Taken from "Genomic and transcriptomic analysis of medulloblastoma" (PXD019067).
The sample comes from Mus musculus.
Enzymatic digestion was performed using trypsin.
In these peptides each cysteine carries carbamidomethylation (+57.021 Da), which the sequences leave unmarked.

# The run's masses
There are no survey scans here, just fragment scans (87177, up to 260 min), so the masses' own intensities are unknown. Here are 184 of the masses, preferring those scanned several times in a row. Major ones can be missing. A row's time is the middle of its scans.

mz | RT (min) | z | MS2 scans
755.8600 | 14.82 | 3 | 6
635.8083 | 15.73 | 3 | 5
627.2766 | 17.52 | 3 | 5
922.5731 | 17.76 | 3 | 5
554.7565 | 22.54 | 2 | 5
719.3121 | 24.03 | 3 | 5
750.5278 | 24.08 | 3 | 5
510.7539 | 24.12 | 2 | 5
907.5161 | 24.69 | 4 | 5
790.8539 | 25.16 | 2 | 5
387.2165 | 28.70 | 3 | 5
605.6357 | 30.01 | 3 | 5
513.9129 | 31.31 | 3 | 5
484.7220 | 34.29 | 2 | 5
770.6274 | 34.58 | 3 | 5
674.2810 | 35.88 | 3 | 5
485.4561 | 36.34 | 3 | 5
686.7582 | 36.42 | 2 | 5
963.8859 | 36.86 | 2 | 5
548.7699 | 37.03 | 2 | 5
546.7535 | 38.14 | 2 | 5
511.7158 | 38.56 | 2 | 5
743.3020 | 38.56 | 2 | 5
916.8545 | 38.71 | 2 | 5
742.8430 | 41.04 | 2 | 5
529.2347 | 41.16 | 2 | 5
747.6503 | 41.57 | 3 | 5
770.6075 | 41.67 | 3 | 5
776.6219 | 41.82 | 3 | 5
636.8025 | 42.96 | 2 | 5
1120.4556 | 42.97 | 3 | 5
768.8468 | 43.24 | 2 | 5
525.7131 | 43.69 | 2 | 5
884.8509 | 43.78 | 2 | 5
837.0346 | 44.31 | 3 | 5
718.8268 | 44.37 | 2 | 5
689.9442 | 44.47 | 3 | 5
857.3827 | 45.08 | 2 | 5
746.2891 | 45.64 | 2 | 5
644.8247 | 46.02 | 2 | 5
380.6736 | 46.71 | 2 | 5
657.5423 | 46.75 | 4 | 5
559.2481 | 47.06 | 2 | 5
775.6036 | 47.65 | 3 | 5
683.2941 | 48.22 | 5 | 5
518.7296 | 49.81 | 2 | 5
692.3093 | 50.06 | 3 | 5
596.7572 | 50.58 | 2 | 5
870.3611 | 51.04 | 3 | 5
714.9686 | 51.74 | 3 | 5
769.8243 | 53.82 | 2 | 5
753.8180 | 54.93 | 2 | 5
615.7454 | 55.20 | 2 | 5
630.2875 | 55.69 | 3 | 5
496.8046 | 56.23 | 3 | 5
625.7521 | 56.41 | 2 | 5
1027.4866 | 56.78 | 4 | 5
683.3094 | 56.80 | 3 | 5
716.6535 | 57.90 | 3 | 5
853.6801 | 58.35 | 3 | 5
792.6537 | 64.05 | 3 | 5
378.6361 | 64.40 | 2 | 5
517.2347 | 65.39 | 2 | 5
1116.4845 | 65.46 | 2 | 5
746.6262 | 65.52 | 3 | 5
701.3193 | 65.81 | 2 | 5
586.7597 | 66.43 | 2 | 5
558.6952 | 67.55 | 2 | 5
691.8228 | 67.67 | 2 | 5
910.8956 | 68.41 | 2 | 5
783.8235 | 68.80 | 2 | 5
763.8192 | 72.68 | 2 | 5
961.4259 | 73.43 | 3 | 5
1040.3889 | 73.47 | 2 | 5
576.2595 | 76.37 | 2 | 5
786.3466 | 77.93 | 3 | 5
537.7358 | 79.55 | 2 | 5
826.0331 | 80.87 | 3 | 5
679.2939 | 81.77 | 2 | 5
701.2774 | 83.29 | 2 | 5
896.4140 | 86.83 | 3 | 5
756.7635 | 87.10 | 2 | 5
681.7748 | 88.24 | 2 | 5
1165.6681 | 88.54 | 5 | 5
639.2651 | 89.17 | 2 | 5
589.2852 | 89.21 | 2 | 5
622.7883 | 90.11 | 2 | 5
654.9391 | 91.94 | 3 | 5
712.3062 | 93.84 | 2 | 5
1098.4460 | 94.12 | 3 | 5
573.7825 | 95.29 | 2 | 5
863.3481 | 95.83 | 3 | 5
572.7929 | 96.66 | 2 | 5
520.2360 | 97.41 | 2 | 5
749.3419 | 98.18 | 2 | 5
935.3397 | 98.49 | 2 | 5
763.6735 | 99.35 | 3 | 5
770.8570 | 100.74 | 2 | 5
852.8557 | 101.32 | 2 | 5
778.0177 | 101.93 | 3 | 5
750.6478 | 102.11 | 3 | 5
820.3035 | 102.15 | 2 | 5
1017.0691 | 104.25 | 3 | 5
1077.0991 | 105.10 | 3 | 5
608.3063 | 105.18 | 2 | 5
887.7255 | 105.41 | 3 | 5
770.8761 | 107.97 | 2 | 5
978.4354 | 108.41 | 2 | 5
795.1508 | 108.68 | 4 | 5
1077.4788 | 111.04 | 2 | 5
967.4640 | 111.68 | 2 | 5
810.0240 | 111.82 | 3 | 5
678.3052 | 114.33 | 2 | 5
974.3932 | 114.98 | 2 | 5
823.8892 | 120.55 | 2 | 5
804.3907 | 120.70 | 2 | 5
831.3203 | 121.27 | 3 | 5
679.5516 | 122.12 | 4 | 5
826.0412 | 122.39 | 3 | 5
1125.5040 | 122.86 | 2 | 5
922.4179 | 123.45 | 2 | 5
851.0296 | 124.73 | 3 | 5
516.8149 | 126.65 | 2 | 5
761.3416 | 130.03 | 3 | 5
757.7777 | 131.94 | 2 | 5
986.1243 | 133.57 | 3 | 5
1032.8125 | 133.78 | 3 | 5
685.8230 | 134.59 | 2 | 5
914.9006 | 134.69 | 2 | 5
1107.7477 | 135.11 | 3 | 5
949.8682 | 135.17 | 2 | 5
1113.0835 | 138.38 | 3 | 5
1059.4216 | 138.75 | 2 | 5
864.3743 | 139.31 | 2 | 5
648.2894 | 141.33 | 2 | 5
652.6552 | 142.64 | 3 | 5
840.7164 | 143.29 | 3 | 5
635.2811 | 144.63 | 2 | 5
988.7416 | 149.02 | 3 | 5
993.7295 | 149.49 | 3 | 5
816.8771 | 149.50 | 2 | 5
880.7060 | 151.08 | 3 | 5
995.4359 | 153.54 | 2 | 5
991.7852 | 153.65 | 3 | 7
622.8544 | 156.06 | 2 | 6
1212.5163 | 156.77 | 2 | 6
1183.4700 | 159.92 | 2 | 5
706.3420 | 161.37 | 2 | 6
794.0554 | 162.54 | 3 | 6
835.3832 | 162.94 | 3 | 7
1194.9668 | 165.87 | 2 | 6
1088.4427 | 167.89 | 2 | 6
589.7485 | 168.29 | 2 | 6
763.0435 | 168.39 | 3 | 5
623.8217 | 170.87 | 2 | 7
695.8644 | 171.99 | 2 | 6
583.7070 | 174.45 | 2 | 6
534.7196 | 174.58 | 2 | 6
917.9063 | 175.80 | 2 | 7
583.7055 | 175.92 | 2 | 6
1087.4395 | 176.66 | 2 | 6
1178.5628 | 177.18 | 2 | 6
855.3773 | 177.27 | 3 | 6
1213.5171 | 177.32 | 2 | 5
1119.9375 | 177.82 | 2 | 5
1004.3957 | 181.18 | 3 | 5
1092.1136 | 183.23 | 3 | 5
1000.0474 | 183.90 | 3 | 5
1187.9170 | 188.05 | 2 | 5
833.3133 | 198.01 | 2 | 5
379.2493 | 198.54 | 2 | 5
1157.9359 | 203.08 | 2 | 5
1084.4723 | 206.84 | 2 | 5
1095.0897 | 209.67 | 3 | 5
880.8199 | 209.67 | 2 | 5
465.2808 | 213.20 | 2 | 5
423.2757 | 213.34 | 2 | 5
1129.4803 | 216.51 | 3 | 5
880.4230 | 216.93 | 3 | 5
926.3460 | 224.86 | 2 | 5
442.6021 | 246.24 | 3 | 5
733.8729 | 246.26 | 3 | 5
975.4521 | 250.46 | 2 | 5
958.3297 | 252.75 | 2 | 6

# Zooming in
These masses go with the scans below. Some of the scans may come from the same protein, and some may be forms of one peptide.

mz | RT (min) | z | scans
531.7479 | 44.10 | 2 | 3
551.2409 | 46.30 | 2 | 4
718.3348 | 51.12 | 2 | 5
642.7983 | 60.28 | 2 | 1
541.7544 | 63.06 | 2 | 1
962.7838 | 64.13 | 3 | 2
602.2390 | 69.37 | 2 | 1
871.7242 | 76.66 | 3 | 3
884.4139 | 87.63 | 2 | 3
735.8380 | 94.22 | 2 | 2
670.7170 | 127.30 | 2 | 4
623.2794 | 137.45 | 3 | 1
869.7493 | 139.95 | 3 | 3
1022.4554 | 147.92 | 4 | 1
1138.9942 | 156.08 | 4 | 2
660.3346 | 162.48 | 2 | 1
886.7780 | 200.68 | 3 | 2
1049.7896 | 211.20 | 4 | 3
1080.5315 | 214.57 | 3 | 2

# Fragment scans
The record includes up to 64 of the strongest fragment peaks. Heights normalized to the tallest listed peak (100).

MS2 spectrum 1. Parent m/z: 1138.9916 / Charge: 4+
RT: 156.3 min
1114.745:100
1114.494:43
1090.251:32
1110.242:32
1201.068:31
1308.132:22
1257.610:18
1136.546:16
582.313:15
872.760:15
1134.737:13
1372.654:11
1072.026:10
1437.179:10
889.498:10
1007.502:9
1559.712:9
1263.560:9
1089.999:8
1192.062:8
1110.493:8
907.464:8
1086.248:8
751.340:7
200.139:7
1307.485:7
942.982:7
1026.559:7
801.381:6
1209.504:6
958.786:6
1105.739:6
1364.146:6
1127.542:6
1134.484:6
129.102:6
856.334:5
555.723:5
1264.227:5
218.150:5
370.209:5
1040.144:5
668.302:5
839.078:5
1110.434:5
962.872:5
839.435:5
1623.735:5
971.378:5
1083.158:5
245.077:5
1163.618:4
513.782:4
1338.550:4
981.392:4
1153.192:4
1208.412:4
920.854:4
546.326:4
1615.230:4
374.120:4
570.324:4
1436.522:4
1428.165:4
Ranked matches: {"KAS[Phospho]TSLT[Phospho]DDEVEDEEETIEEEEAHEGLVDHHTELTNLAK": "45%", "KASTS[Phospho]LT[Phospho]DDEVEDEEETIEEEEAHEGLVDHHTELTNLAK": "20%", "KAST[Phospho]SLT[Phospho]DDEVEDEEETIEEEEAHEGLVDHHTELTNLAK": "20%", "KAS[Phospho]TS[Phospho]LTDDEVEDEEETIEEEEAHEGLVDHHTELTNLAK": "10%"}
The doubt is over which residue is modified.
Explained peaks under the best match:
ion	m/z
y1-H2O	129.102
b2	200.139
y2	218.150
int(DE)	245.077
b4-H3PO4	370.209
int(EDE)	374.120
y9++	513.782
y5	546.326
b10-H3PO4++	555.723
b6-H3PO4	570.324
y10++	582.313
b6	668.302
b7-H3PO4	751.340
b15-H3PO4++	856.334
y8	889.498
y16++	907.464
b16-H3PO4++	920.854
y17++	942.982
b17-H3PO4++	971.378
b9-H3PO4	981.392
y18++	1007.502
y9	1026.559
y19++	1072.026
b10-H3PO4	1110.434
precursor-H3PO4++++	1114.494
precursor-H3PO4++++ iso1	1114.745
y20-H2O++	1127.542
precursor-H2O++++	1134.484
precursor-NH3++++	1134.737
y20++	1136.546
y10	1163.618
y21-H2O++	1192.062
y21++	1201.068
b10	1208.412
b11-H3PO4	1209.504
y22++	1257.610
b11	1307.485
y23++	1308.132
b12-H3PO4	1338.550
y24-NH3++	1364.146
y24++	1372.654
y25-H2O++	1428.165
b12	1436.522
y25++	1437.179
y28-NH3++	1615.230
y28++	1623.735

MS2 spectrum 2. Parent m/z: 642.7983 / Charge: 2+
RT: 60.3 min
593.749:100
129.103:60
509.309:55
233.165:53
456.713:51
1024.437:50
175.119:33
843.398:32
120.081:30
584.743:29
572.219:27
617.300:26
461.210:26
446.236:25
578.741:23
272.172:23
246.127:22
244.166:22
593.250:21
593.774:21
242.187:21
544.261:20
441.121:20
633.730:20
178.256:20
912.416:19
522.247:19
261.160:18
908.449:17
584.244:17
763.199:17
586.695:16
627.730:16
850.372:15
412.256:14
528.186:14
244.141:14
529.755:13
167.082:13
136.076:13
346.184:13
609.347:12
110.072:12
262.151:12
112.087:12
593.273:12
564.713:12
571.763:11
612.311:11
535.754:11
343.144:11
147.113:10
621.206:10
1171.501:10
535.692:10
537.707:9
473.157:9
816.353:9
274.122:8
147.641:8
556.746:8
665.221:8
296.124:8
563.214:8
Ranked matches: {"LFSSSSS[Phospho]PPPAK": "50%", "LFSSS[Phospho]SSPPPAK": "30%", "LFSSSS[Phospho]SPPPAK": "15%"}
The doubt is over which residue is modified.
Explained peaks under the best match:
ion	m/z
imm. F	120.081
y1-H2O	129.103
y1	147.113
a2	233.165
b2	261.160
y4	412.256
y5	509.309
y8	850.372
y10	1024.437
y11	1171.501

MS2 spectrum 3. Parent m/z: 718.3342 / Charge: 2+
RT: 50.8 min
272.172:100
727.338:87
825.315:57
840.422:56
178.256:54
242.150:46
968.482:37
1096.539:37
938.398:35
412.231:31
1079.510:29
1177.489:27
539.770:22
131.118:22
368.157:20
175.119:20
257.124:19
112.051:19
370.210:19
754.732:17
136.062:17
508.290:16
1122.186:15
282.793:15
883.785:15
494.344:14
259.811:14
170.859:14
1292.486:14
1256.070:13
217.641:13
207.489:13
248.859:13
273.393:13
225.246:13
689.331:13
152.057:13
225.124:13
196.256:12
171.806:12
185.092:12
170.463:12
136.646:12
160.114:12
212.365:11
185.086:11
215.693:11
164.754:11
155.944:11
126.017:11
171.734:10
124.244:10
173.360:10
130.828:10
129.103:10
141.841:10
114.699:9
Ranked matches: {"IQQQLGEEAS[Phospho]PR": "99%"}
Explained peaks:
ion	m/z
y1	175.119
b2-NH3	225.124
b2	242.150
int(QQ)	257.124
y2	272.172
b3	370.210
y4-H3PO4	412.231
y7-H3PO4	727.338
y7	825.315
y8-H3PO4	840.422
y8	938.398
y9-H3PO4	968.482
y10-H3PO4	1096.539
y10-NH3	1177.489

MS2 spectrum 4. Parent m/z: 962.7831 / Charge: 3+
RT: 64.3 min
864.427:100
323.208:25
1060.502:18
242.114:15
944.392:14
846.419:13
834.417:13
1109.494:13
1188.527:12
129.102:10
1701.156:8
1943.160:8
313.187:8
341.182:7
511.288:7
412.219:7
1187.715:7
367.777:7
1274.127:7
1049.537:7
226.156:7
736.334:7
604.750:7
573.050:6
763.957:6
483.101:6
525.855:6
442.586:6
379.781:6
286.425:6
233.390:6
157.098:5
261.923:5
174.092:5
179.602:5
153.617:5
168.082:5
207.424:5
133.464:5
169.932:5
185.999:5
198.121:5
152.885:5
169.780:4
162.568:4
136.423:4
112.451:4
Ranked matches: {"SPGVAVSAPPKPQSPAQNAASSQDGS[Phospho]QDK": "15%", "SPGVAVSAPPKPQSPAQNAAS[Phospho]SQDGSQDK": "15%", "SPGVAVSAPPKPQSPAQNAASS[Phospho]QDGSQDK": "15%", "SPGVAVSAPPKPQS[Phospho]PAQNAASSQDGSQDK": "10%"}
The doubt is over which residue is modified.
Explained peaks under the best match:
ion	m/z
y1-H2O	129.102
a2	157.098
b3	242.114
a4	313.187
int(PPK)	323.208
b4	341.182
b5	412.219
b6	511.288
y21-H3PO4++	1060.502
y21++	1109.494
y23++	1188.527
y26-H3PO4++	1274.127

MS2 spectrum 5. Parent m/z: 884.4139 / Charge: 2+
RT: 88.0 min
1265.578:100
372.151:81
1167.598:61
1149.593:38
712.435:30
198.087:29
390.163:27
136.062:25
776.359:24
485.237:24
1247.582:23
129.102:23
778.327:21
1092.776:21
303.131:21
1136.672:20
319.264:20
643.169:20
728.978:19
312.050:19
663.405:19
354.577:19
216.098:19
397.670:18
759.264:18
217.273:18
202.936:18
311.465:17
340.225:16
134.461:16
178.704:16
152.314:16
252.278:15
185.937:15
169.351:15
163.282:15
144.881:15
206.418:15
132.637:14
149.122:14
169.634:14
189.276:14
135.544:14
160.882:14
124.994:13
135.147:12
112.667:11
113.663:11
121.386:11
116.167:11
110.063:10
Ranked matches: {"SSQSLPSDSS[Phospho]PQLQVK": "65%", "SSQSLPSDS[Phospho]SPQLQVK": "20%", "SSQSLPS[Phospho]DSSPQLQVK": "5%"}
The doubt is over which residue is modified.
Explained peaks under the best match:
ion	m/z
y1-H2O	129.102
b3	303.131
b4-H2O	372.151
b4	390.163
b5-H2O	485.237
y6	712.435
y11-H3PO4	1167.598
y11-H2O	1247.582
y11	1265.578

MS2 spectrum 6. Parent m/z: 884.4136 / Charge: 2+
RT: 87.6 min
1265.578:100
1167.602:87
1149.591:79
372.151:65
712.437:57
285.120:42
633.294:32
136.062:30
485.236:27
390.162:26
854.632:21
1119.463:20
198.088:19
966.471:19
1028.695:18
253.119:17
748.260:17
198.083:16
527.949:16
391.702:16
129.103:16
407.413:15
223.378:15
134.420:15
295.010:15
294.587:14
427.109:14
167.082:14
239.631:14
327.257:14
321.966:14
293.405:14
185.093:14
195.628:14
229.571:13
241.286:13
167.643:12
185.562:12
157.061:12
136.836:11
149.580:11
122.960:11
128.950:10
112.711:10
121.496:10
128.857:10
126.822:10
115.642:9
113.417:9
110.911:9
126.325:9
Ranked matches: {"SSQSLPSDSS[Phospho]PQLQVK": "70%", "SSQSLPSDS[Phospho]SPQLQVK": "20%"}
The doubt is over which residue is modified.
Explained peaks under the best match:
ion	m/z
y1-H2O	129.103
b2-H2O	157.061
int(PS-H2O)	167.082
int(PS)	185.093
b3-H2O	285.120
b4-H2O	372.151
b4	390.162
b5-H2O	485.236
y11++	633.294
y6	712.437
y8	966.471
y11-H3PO4	1167.602
y11	1265.578

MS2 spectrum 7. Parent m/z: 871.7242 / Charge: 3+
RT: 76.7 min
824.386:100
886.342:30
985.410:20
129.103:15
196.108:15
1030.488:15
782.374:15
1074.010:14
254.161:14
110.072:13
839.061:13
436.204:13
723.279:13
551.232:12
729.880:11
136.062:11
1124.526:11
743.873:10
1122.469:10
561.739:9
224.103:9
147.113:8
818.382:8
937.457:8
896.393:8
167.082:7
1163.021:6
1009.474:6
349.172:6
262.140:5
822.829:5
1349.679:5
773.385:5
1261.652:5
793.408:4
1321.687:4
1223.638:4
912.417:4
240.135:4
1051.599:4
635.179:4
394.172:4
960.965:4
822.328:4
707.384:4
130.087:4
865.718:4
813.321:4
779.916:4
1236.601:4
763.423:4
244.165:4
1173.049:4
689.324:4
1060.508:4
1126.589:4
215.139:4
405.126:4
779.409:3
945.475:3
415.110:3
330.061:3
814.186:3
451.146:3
Ranked matches: {"TS[Phospho]PTSGEGTRPGGIIHVYGDDSSDK": "85%", "T[Phospho]SPTSGEGTRPGGIIHVYGDDSSDK": "10%"}
The doubt is over which residue is modified.
Explained peaks under the best match:
ion	m/z
imm. H	110.072
y1-H2O	129.103
y1-NH3	130.087
y1	147.113
y2	262.140
y3	349.172
int(DDSS)	405.126
y4	436.204
int(YGDD)	451.146
y5	551.232
y10++	561.739
y7	723.279
y23+++	782.374
precursor-H3PO4+++	839.061
precursor-H2O+++	865.718
y8	886.342
y18++	937.457
y9	985.410
y20++	1030.488
y21++	1074.010
y10	1122.469
y22++	1124.526
y23++	1173.049

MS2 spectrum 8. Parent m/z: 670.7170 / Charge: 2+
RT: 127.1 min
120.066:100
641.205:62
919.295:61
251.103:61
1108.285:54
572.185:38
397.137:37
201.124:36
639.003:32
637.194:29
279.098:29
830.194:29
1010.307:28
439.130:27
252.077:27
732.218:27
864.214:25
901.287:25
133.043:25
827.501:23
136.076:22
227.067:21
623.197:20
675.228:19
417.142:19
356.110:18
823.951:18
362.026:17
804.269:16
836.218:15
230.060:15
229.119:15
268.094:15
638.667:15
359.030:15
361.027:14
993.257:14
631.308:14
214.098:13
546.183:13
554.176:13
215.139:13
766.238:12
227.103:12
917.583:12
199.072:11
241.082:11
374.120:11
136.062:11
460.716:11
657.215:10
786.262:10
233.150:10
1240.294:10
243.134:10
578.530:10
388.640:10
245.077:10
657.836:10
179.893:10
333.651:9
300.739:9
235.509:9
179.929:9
Ranked matches: {"DYCS[Phospho]EEEDIT": "99%"}
Explained peaks:
ion	m/z
y1	120.066
imm. C(cam)	133.043
imm. Y	136.076
y2-H2O	215.139
y2	233.150
a2	251.103
b2	279.098
int(EED-H2O)	356.110
int(EED)	374.120
b3	439.130
b5-H3PO4	637.194
b6-H3PO4	766.238
a6	836.218
b6	864.214
b7	993.257
b8-H3PO4	1010.307
b8	1108.285

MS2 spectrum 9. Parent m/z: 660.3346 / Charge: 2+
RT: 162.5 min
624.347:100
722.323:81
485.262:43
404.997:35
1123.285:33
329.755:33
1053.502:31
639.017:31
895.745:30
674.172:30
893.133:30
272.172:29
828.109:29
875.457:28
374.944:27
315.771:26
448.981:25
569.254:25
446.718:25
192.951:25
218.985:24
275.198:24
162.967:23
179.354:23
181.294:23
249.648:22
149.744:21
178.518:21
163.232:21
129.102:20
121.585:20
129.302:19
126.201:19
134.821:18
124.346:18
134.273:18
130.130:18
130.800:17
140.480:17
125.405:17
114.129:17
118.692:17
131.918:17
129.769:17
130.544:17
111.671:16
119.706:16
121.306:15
Ranked matches: {"EELLLPSVS[Phospho]PR": "30%", "EELLLPS[Phospho]VSPR": "5%"}
The doubt is over which residue is modified.
Explained peaks under the best match:
ion	m/z
y2	272.172
b4	485.262
y6-H3PO4	624.347
y6	722.323

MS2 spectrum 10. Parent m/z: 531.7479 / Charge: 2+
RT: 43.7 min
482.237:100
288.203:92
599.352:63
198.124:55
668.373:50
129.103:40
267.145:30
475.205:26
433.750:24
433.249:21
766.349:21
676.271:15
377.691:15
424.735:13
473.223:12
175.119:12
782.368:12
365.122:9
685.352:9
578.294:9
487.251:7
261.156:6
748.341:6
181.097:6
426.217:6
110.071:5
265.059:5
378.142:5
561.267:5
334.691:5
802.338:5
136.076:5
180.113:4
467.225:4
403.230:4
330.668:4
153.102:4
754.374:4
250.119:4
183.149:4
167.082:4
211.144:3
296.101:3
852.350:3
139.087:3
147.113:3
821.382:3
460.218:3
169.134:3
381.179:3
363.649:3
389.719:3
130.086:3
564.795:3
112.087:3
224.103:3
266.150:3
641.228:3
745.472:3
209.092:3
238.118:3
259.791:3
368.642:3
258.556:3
Ranked matches: {"LPS[Phospho]PTPENK": "90%"}
Explained peaks:
ion	m/z
y1-H2O	129.103
y1-NH3	130.086
y1	147.113
a2	183.149
b2	211.144
y2	261.156
y7-H3PO4++	377.691
b3	378.142
y8-H3PO4++	426.217
y8++	475.205
y4	487.251
y6	685.352
y7-H3PO4	754.374
b7	802.338
y7	852.350

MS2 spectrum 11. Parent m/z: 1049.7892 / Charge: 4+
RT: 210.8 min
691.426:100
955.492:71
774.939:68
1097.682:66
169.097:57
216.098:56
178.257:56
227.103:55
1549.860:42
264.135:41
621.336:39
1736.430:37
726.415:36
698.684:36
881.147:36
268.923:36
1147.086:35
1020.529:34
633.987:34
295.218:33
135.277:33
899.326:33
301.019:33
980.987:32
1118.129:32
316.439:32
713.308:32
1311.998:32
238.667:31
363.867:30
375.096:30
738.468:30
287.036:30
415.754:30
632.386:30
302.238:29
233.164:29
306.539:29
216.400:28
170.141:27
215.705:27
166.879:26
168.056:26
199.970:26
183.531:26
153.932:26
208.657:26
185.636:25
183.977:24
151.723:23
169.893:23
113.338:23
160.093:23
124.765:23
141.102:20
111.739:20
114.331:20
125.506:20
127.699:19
Ranked matches: {"SQPEPAETPSTLLPAFPQGPLQPPS[Phospho]PPPCPPVIPPKPPR": "45%", "SQPEPAET[Phospho]PSTLLPAFPQGPLQPPSPPPCPPVIPPKPPR": "10%"}
The doubt is over which residue is modified.
Explained peaks under the best match:
ion	m/z
b2	216.098
y6	691.426
y13++	726.415
y14++	774.939
y17++	955.492
y10	1097.682

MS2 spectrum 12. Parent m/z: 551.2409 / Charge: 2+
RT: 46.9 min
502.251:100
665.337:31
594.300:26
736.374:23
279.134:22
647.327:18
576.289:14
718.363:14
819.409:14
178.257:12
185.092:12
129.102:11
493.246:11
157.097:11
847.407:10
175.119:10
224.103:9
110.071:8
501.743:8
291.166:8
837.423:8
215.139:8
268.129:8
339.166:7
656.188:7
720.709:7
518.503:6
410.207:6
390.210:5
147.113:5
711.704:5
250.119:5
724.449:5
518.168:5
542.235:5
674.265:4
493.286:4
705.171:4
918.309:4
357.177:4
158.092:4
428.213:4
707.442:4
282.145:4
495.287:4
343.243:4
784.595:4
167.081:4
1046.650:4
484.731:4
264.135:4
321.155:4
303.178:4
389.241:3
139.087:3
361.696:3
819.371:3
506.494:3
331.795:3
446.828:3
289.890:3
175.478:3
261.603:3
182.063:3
Ranked matches: {"S[Phospho]PTAAGFSQR": "55%", "SPT[Phospho]AAGFSQR": "30%", "SPTAAGFS[Phospho]QR": "10%"}
The doubt is over which residue is modified.
Explained peaks under the best match:
ion	m/z
y1-NH3	158.092
b2-H3PO4	167.081
y1	175.119
b3-H3PO4	268.129
y2	303.178
b4-H3PO4	339.166
y3	390.210
b5-H3PO4	410.207
precursor-H3PO4++	502.251
precursor-H2O++	542.235
y5-H2O	576.289
y5	594.300
y6-H2O	647.327
y6	665.337
y7-H2O	718.363
y7	736.374
y8-H2O	819.409
y8	837.423

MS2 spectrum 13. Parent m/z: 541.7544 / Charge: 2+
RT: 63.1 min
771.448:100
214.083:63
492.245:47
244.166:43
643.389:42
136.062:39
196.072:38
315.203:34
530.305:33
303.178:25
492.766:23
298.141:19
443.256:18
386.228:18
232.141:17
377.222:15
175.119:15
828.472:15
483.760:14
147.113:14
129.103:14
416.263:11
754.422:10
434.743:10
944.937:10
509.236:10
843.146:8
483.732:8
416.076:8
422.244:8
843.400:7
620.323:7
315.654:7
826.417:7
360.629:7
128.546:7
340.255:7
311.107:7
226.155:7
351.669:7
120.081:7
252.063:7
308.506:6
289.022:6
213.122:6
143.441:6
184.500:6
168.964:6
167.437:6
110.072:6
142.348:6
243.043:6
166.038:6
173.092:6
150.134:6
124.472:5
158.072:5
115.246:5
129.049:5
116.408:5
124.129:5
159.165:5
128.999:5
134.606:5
Ranked matches: {"S[Phospho]SGQLNLAGR": "55%", "SS[Phospho]GQLNLAGR": "45%"}
The doubt is over which residue is modified.
Explained peaks under the best match:
ion	m/z
y1	175.119
b3-H3PO4	214.083
y2	232.141
y3	303.178
y7++	386.228
y4	416.263
precursor-H3PO4++	492.766
y5	530.305
y6	643.389
y7-NH3	754.422
y7	771.448
y8	828.472

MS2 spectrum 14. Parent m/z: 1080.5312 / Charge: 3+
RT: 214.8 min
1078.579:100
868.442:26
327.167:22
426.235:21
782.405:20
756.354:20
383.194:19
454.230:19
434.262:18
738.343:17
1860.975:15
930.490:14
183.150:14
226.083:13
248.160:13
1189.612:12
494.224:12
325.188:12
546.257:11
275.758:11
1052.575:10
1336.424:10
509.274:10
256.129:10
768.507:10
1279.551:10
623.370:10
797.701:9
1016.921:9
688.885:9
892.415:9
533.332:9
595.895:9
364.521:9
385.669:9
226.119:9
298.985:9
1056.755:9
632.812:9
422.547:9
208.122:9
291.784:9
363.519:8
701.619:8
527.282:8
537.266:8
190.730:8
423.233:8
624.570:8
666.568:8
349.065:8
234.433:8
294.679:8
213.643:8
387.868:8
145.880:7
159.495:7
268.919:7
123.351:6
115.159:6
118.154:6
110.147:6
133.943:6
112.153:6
Ranked matches: {"S[Phospho]NTPTSSVPSAAVTPLNESLQPLGDYVSVTK": "25%", "SNT[Phospho]PTSSVPSAAVTPLNESLQPLGDYVSVTK": "25%", "SNTPTSS[Phospho]VPSAAVTPLNESLQPLGDYVSVTK": "15%", "SNTPTS[Phospho]SVPSAAVTPLNESLQPLGDYVSVTK": "10%"}
The doubt is over which residue is modified.
Explained peaks under the best match:
ion	m/z
y2	248.160
int(PSA)	256.129
int(PLN)	325.188
int(PSAA)	327.167
int(PLGD)	383.194
int(TPLN)	426.235
y4	434.262
int(PLNE)	454.230
int(PSAAVT)	527.282
y5	533.332
int(PLGDY)	546.257
b8-H3PO4	756.354
y8	868.442
y17++	930.490
y10	1078.579
y11-NH3	1189.612
b13	1279.551

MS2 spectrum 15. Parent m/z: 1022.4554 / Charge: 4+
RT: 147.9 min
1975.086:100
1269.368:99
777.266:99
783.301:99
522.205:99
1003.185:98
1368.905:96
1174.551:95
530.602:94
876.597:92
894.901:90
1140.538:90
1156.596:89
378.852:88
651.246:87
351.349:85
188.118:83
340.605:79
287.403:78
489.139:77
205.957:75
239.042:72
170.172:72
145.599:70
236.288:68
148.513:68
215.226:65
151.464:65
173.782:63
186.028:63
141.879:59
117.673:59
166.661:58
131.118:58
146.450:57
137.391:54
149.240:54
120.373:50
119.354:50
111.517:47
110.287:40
Ranked matches: none found

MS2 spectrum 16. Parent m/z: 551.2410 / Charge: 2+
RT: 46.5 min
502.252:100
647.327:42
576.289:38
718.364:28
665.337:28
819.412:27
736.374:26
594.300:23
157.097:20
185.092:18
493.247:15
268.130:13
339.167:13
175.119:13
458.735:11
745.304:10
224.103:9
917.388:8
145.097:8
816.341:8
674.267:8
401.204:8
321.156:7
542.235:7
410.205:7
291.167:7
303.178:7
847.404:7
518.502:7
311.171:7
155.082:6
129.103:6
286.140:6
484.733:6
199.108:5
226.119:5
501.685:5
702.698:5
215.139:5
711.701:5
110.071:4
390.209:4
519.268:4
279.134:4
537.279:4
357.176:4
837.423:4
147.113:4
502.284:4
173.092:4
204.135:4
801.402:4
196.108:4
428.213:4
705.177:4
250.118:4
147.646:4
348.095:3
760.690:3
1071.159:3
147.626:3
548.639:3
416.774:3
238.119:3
Ranked matches: {"SPTAAGFS[Phospho]QR": "99%"}
Explained peaks:
ion	m/z
int(TA-CO)	145.097
int(TA-H2O)	155.082
a2	157.097
int(TA)	173.092
y1	175.119
b2	185.092
int(PT)	199.108
b3-H2O	268.130
b3	286.140
y2	303.178
b4-H2O	339.167
b4	357.176
b5-H2O	410.205
b5	428.213
y9-H3PO4++	458.735
precursor-H3PO4++	502.252
y4-H3PO4	519.268
precursor-H2O++	542.235
y5-H3PO4	576.289
y6-H3PO4	647.327
y5	674.267
y7-H3PO4	718.364
y6	745.304
y7	816.341
y8-H3PO4	819.412
y8	917.388

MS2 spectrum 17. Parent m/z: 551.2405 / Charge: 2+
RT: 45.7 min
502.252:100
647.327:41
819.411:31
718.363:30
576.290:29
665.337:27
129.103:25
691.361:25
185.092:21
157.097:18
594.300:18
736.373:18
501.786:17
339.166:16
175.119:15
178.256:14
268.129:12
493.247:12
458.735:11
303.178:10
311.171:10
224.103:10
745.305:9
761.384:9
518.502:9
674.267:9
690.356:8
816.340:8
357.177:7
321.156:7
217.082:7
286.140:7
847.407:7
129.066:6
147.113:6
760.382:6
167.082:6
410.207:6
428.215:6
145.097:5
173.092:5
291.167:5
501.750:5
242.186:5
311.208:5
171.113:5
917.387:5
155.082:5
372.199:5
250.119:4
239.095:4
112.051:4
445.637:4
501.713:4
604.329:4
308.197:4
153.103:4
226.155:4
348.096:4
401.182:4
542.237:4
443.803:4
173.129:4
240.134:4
The same precursor as scan 16. The peaks in common include that scan's b4, b5, y1, y2, y5, y6, y7 and y8.
Ranked matches: {"SPTAAGFS[Phospho]QR": "99%"}
Explained peaks:
ion	m/z
int(AG)	129.066
int(TA-CO)	145.097
int(TA-H2O)	155.082
a2	157.097
b2-H2O	167.082
int(TA)	173.092
y1	175.119
b2	185.092
b3-H2O	268.129
b3	286.140
y2	303.178
b4-H2O	339.166
b4	357.177
y3-H3PO4	372.199
b5-H2O	410.207
b5	428.215
y9-H3PO4++	458.735
precursor-H3PO4++	502.252
precursor-H2O++	542.237
y5-H3PO4	576.290
y6-H3PO4	647.327
y5	674.267
y7-H3PO4	718.363
y6	745.305
y7	816.340
y8-H3PO4	819.411
y8	917.387

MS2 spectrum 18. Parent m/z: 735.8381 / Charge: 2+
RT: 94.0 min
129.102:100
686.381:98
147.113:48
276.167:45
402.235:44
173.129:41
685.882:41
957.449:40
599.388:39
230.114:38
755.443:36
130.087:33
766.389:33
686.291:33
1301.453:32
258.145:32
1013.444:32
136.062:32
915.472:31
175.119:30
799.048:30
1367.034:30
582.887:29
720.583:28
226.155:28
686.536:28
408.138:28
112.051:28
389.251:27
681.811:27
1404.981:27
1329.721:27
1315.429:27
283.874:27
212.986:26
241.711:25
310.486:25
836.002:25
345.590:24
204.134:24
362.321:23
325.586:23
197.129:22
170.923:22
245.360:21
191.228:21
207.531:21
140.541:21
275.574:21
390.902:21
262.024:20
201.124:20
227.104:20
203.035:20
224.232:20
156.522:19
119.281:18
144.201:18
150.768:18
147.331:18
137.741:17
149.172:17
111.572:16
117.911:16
Ranked matches: {"SLEQCSS[Phospho]PLLTR": "98%"}
Explained peaks:
ion	m/z
a2	173.129
y1	175.119
b2	201.124
y2	276.167
y3	389.251
y5	599.388
y7-H3PO4	755.443
y6	766.389
y8-H3PO4	915.472
y8	1013.444

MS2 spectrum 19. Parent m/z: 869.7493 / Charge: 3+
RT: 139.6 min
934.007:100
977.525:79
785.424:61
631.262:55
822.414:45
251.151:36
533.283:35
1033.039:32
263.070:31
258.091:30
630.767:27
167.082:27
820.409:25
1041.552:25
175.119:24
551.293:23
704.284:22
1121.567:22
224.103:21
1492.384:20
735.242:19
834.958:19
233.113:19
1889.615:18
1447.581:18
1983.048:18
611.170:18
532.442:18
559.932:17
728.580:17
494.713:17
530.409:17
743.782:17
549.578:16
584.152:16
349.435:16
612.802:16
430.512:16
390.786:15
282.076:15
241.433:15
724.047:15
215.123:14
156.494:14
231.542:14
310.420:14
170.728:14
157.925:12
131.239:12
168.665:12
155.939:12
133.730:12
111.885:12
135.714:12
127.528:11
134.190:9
Ranked matches: {"TS[Phospho]PCQSPTVPEYSAPSLPIRPSR": "75%", "T[Phospho]SPCQSPTVPEYSAPSLPIRPSR": "15%"}
The doubt is over which residue is modified.
Explained peaks under the best match:
ion	m/z
y1	175.119
y14++	785.424
y15++	834.958
y17++	934.007
y18++	977.525
y19-NH3++	1033.039
y19++	1041.552
y20++	1121.567

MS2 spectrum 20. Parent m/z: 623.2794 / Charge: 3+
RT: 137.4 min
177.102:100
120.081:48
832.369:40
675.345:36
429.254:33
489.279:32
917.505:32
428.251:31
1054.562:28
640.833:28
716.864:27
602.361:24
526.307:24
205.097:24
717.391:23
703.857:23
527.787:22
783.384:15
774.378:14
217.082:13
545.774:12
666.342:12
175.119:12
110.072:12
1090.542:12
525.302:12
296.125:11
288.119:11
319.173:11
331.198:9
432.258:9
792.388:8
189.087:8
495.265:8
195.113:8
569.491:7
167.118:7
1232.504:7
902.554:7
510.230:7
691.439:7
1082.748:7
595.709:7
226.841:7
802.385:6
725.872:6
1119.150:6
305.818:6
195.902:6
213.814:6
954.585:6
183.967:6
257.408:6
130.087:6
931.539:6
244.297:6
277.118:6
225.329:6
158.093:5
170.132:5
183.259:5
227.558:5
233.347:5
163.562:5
Ranked matches: {"GFDTS[Phospho]PEHSLDLGISGR": "98%"}
Explained peaks:
ion	m/z
imm. H	110.072
imm. F	120.081
y1-NH3	158.093
y1	175.119
a2	177.102
int(DT-CO)	189.087
b2	205.097
int(DT)	217.082
y3	319.173
y4	432.258
y5	489.279
y10++	527.787
y6	602.361
y12++	640.833
y13-H3PO4++	675.345
y7	717.391
y14-H3PO4++	725.872
y15-H3PO4++	783.384
y15++	832.369
y9	917.505
y10	1054.562

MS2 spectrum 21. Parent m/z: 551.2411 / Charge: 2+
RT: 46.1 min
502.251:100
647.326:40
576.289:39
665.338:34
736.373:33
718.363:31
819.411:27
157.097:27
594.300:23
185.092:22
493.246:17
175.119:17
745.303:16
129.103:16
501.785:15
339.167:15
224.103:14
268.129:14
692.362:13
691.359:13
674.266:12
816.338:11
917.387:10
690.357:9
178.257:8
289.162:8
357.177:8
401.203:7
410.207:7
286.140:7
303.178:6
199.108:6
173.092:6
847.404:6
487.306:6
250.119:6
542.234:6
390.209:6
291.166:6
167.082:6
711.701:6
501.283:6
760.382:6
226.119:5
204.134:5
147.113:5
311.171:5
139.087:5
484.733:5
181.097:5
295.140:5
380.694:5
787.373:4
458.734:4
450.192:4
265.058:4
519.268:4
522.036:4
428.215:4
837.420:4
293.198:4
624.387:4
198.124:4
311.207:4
The same precursor as scan 16 and at about the same time. Recurring here: that scan's b4, b5, y1, y2, y5, y6, y7 and y8.
Ranked matches: {"SPTAAGFS[Phospho]QR": "99%"}
Explained peaks:
ion	m/z
a2	157.097
b2-H2O	167.082
int(TA)	173.092
y1	175.119
int(PT-H2O)	181.097
b2	185.092
int(PT)	199.108
b3-H2O	268.129
b3	286.140
y2	303.178
b4-H2O	339.167
b4	357.177
b5-H2O	410.207
b5	428.215
y8-H2O++	450.192
y9-H3PO4++	458.734
precursor-H3PO4++	502.251
y4-H3PO4	519.268
precursor-H2O++	542.234
y5-H3PO4	576.289
y6-H3PO4	647.326
y5	674.266
y7-H3PO4	718.363
y6	745.303
y7	816.338
y8-H3PO4	819.411
y8	917.387

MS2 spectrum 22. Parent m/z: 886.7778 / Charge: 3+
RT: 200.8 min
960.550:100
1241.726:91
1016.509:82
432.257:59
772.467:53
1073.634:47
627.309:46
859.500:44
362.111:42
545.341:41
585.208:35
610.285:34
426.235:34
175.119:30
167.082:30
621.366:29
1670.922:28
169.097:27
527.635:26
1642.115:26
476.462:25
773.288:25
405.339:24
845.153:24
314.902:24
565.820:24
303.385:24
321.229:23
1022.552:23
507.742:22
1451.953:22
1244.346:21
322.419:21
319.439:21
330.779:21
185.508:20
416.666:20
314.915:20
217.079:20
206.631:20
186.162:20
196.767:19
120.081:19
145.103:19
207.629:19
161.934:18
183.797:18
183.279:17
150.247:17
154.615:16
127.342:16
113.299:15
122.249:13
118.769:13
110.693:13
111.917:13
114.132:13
Ranked matches: {"NSPSLQPPS[Phospho]PGSSTPALTSGGILGLSR": "60%", "NSPSLQPPSPGSST[Phospho]PALTSGGILGLSR": "10%", "NSPSLQPPSPGS[Phospho]STPALTSGGILGLSR": "10%", "NSPSLQPPSPGSS[Phospho]TPALTSGGILGLSR": "5%"}
The doubt is over which residue is modified.
Explained peaks under the best match:
ion	m/z
int(PA)	169.097
y1	175.119
y4-H2O++	207.629
int(PPS[Phospho])	362.111
int(PSLQ)	426.235
y4	432.257
y5	545.341
b6-NH3	610.285
y13++	621.366
b6	627.309
y8	772.467
y9	859.500
y10	960.550
y21++	1016.509
y11	1073.634
y13	1241.726
y18	1670.922

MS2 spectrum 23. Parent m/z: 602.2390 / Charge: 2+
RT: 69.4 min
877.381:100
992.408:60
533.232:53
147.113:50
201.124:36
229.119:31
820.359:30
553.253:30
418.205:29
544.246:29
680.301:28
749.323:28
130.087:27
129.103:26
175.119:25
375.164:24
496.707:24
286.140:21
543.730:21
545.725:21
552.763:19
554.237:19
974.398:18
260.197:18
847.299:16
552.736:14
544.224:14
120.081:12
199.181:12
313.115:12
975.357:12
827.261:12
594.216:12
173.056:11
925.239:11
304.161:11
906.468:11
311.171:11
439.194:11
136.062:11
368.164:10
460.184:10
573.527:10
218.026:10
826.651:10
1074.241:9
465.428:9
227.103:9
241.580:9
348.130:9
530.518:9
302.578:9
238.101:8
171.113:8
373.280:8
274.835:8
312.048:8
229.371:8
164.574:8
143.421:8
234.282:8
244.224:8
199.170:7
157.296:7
Ranked matches: {"LDGAS[Phospho]FDNER": "99%"}
Explained peaks:
ion	m/z
imm. F	120.081
int(DG)	173.056
y1	175.119
a2	201.124
b2	229.119
b3	286.140
y2	304.161
y6-H3PO4++	375.164
y3	418.205
y8-H3PO4++	439.194
y9-H3PO4++	496.707
y4	533.232
precursor-H3PO4++	553.253
y5	680.301
y6-H3PO4	749.323
y7-H3PO4	820.359
y6	847.299
y8-H3PO4	877.381
y8	975.357
y9-H3PO4	992.408

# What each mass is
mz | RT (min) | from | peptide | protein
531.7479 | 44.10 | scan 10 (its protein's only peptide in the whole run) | LPS[Phospho]PTPENK | Dab2ip (rests on one peptide)
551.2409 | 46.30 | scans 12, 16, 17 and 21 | SPTAAGFS[Phospho]QR | Mapk8ip3
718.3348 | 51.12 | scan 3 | IQQQLGEEAS[Phospho]PR | Arhgef40
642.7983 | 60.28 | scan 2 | LFSSSSS[Phospho]PPPAK (site uncertain) | Mapk8ip3
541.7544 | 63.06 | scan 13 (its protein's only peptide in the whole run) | S[Phospho]SGQLNLAGR (site uncertain) | Lrrc40 (rests on one peptide)
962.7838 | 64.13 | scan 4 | SPGVAVSAPPKPQSPAQNAASSQDGS[Phospho]QDK (only a guess) | Ep400, if the peptide is right
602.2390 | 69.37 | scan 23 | LDGAS[Phospho]FDNER | Ubr5
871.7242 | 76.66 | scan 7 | TS[Phospho]PTSGEGTRPGGIIHVYGDDSSDK (site uncertain) | Mapk8ip3
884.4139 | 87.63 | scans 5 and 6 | SSQSLPSDSS[Phospho]PQLQVK (site uncertain) | Synj1
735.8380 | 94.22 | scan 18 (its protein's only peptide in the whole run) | SLEQCSS[Phospho]PLLTR | Mbip (rests on one peptide)
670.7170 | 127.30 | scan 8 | DYCS[Phospho]EEEDIT | Uncharacterized protein C1orf21 homolog (Q8K207)
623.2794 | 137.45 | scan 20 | GFDTS[Phospho]PEHSLDLGISGR | Ep400
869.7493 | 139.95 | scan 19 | TS[Phospho]PCQSPTVPEYSAPSLPIRPSR (site uncertain) | Synj1
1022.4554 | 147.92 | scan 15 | unassigned | -
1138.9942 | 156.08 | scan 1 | KAS[Phospho]TSLT[Phospho]DDEVEDEEETIEEEEAHEGLVDHHTELTNLAK (site uncertain) | Ep400
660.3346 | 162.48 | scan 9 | EELLLPSVS[Phospho]PR (only a guess) | Arap1, if the peptide is right
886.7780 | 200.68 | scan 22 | NSPSLQPPS[Phospho]PGSSTPALTSGGILGLSR (site uncertain) | Arhgef40
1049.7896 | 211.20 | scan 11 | SQPEPAETPSTLLPAFPQGPLQPPS[Phospho]PPPCPPVIPPKPPR (only a guess) | Arap1, if the peptide is right
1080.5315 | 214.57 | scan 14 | S[Phospho]NTPTSSVPSAAVTPLNESLQPLGDYVSVTK (only a guess) | Mapk8ip3, if the peptide is right

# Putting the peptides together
- Scans 1 and 20: 2 peptides of E1A-binding protein p400 (Ep400, Q8CHI8). These scans cover residues 919-935 and 938-976 of its 3072 residues. Scan 4 may belong here too.
- Scans 2, 7, 12, 16, 17 and 21: 3 peptides of C-Jun-amino-terminal kinase-interacting protein 3 (Mapk8ip3, Q9ESN9). These scans cover residues 580-591, 603-612 and 1191-1215 of its 1337 residues. Scan 14 may belong here too.
- Scans 3 and 22: 2 peptides of Rho guanine nucleotide exchange factor 40 (Arhgef40, Q3UPH7). These scans cover residues 950-961 and 1477-1503 of its 1517 residues.
- Scans 5, 6 and 19: 2 peptides of Synaptojanin-1 (Synj1, D3Z656). These scans cover residues 1088-1110 and 1330-1345 of its 1607 residues.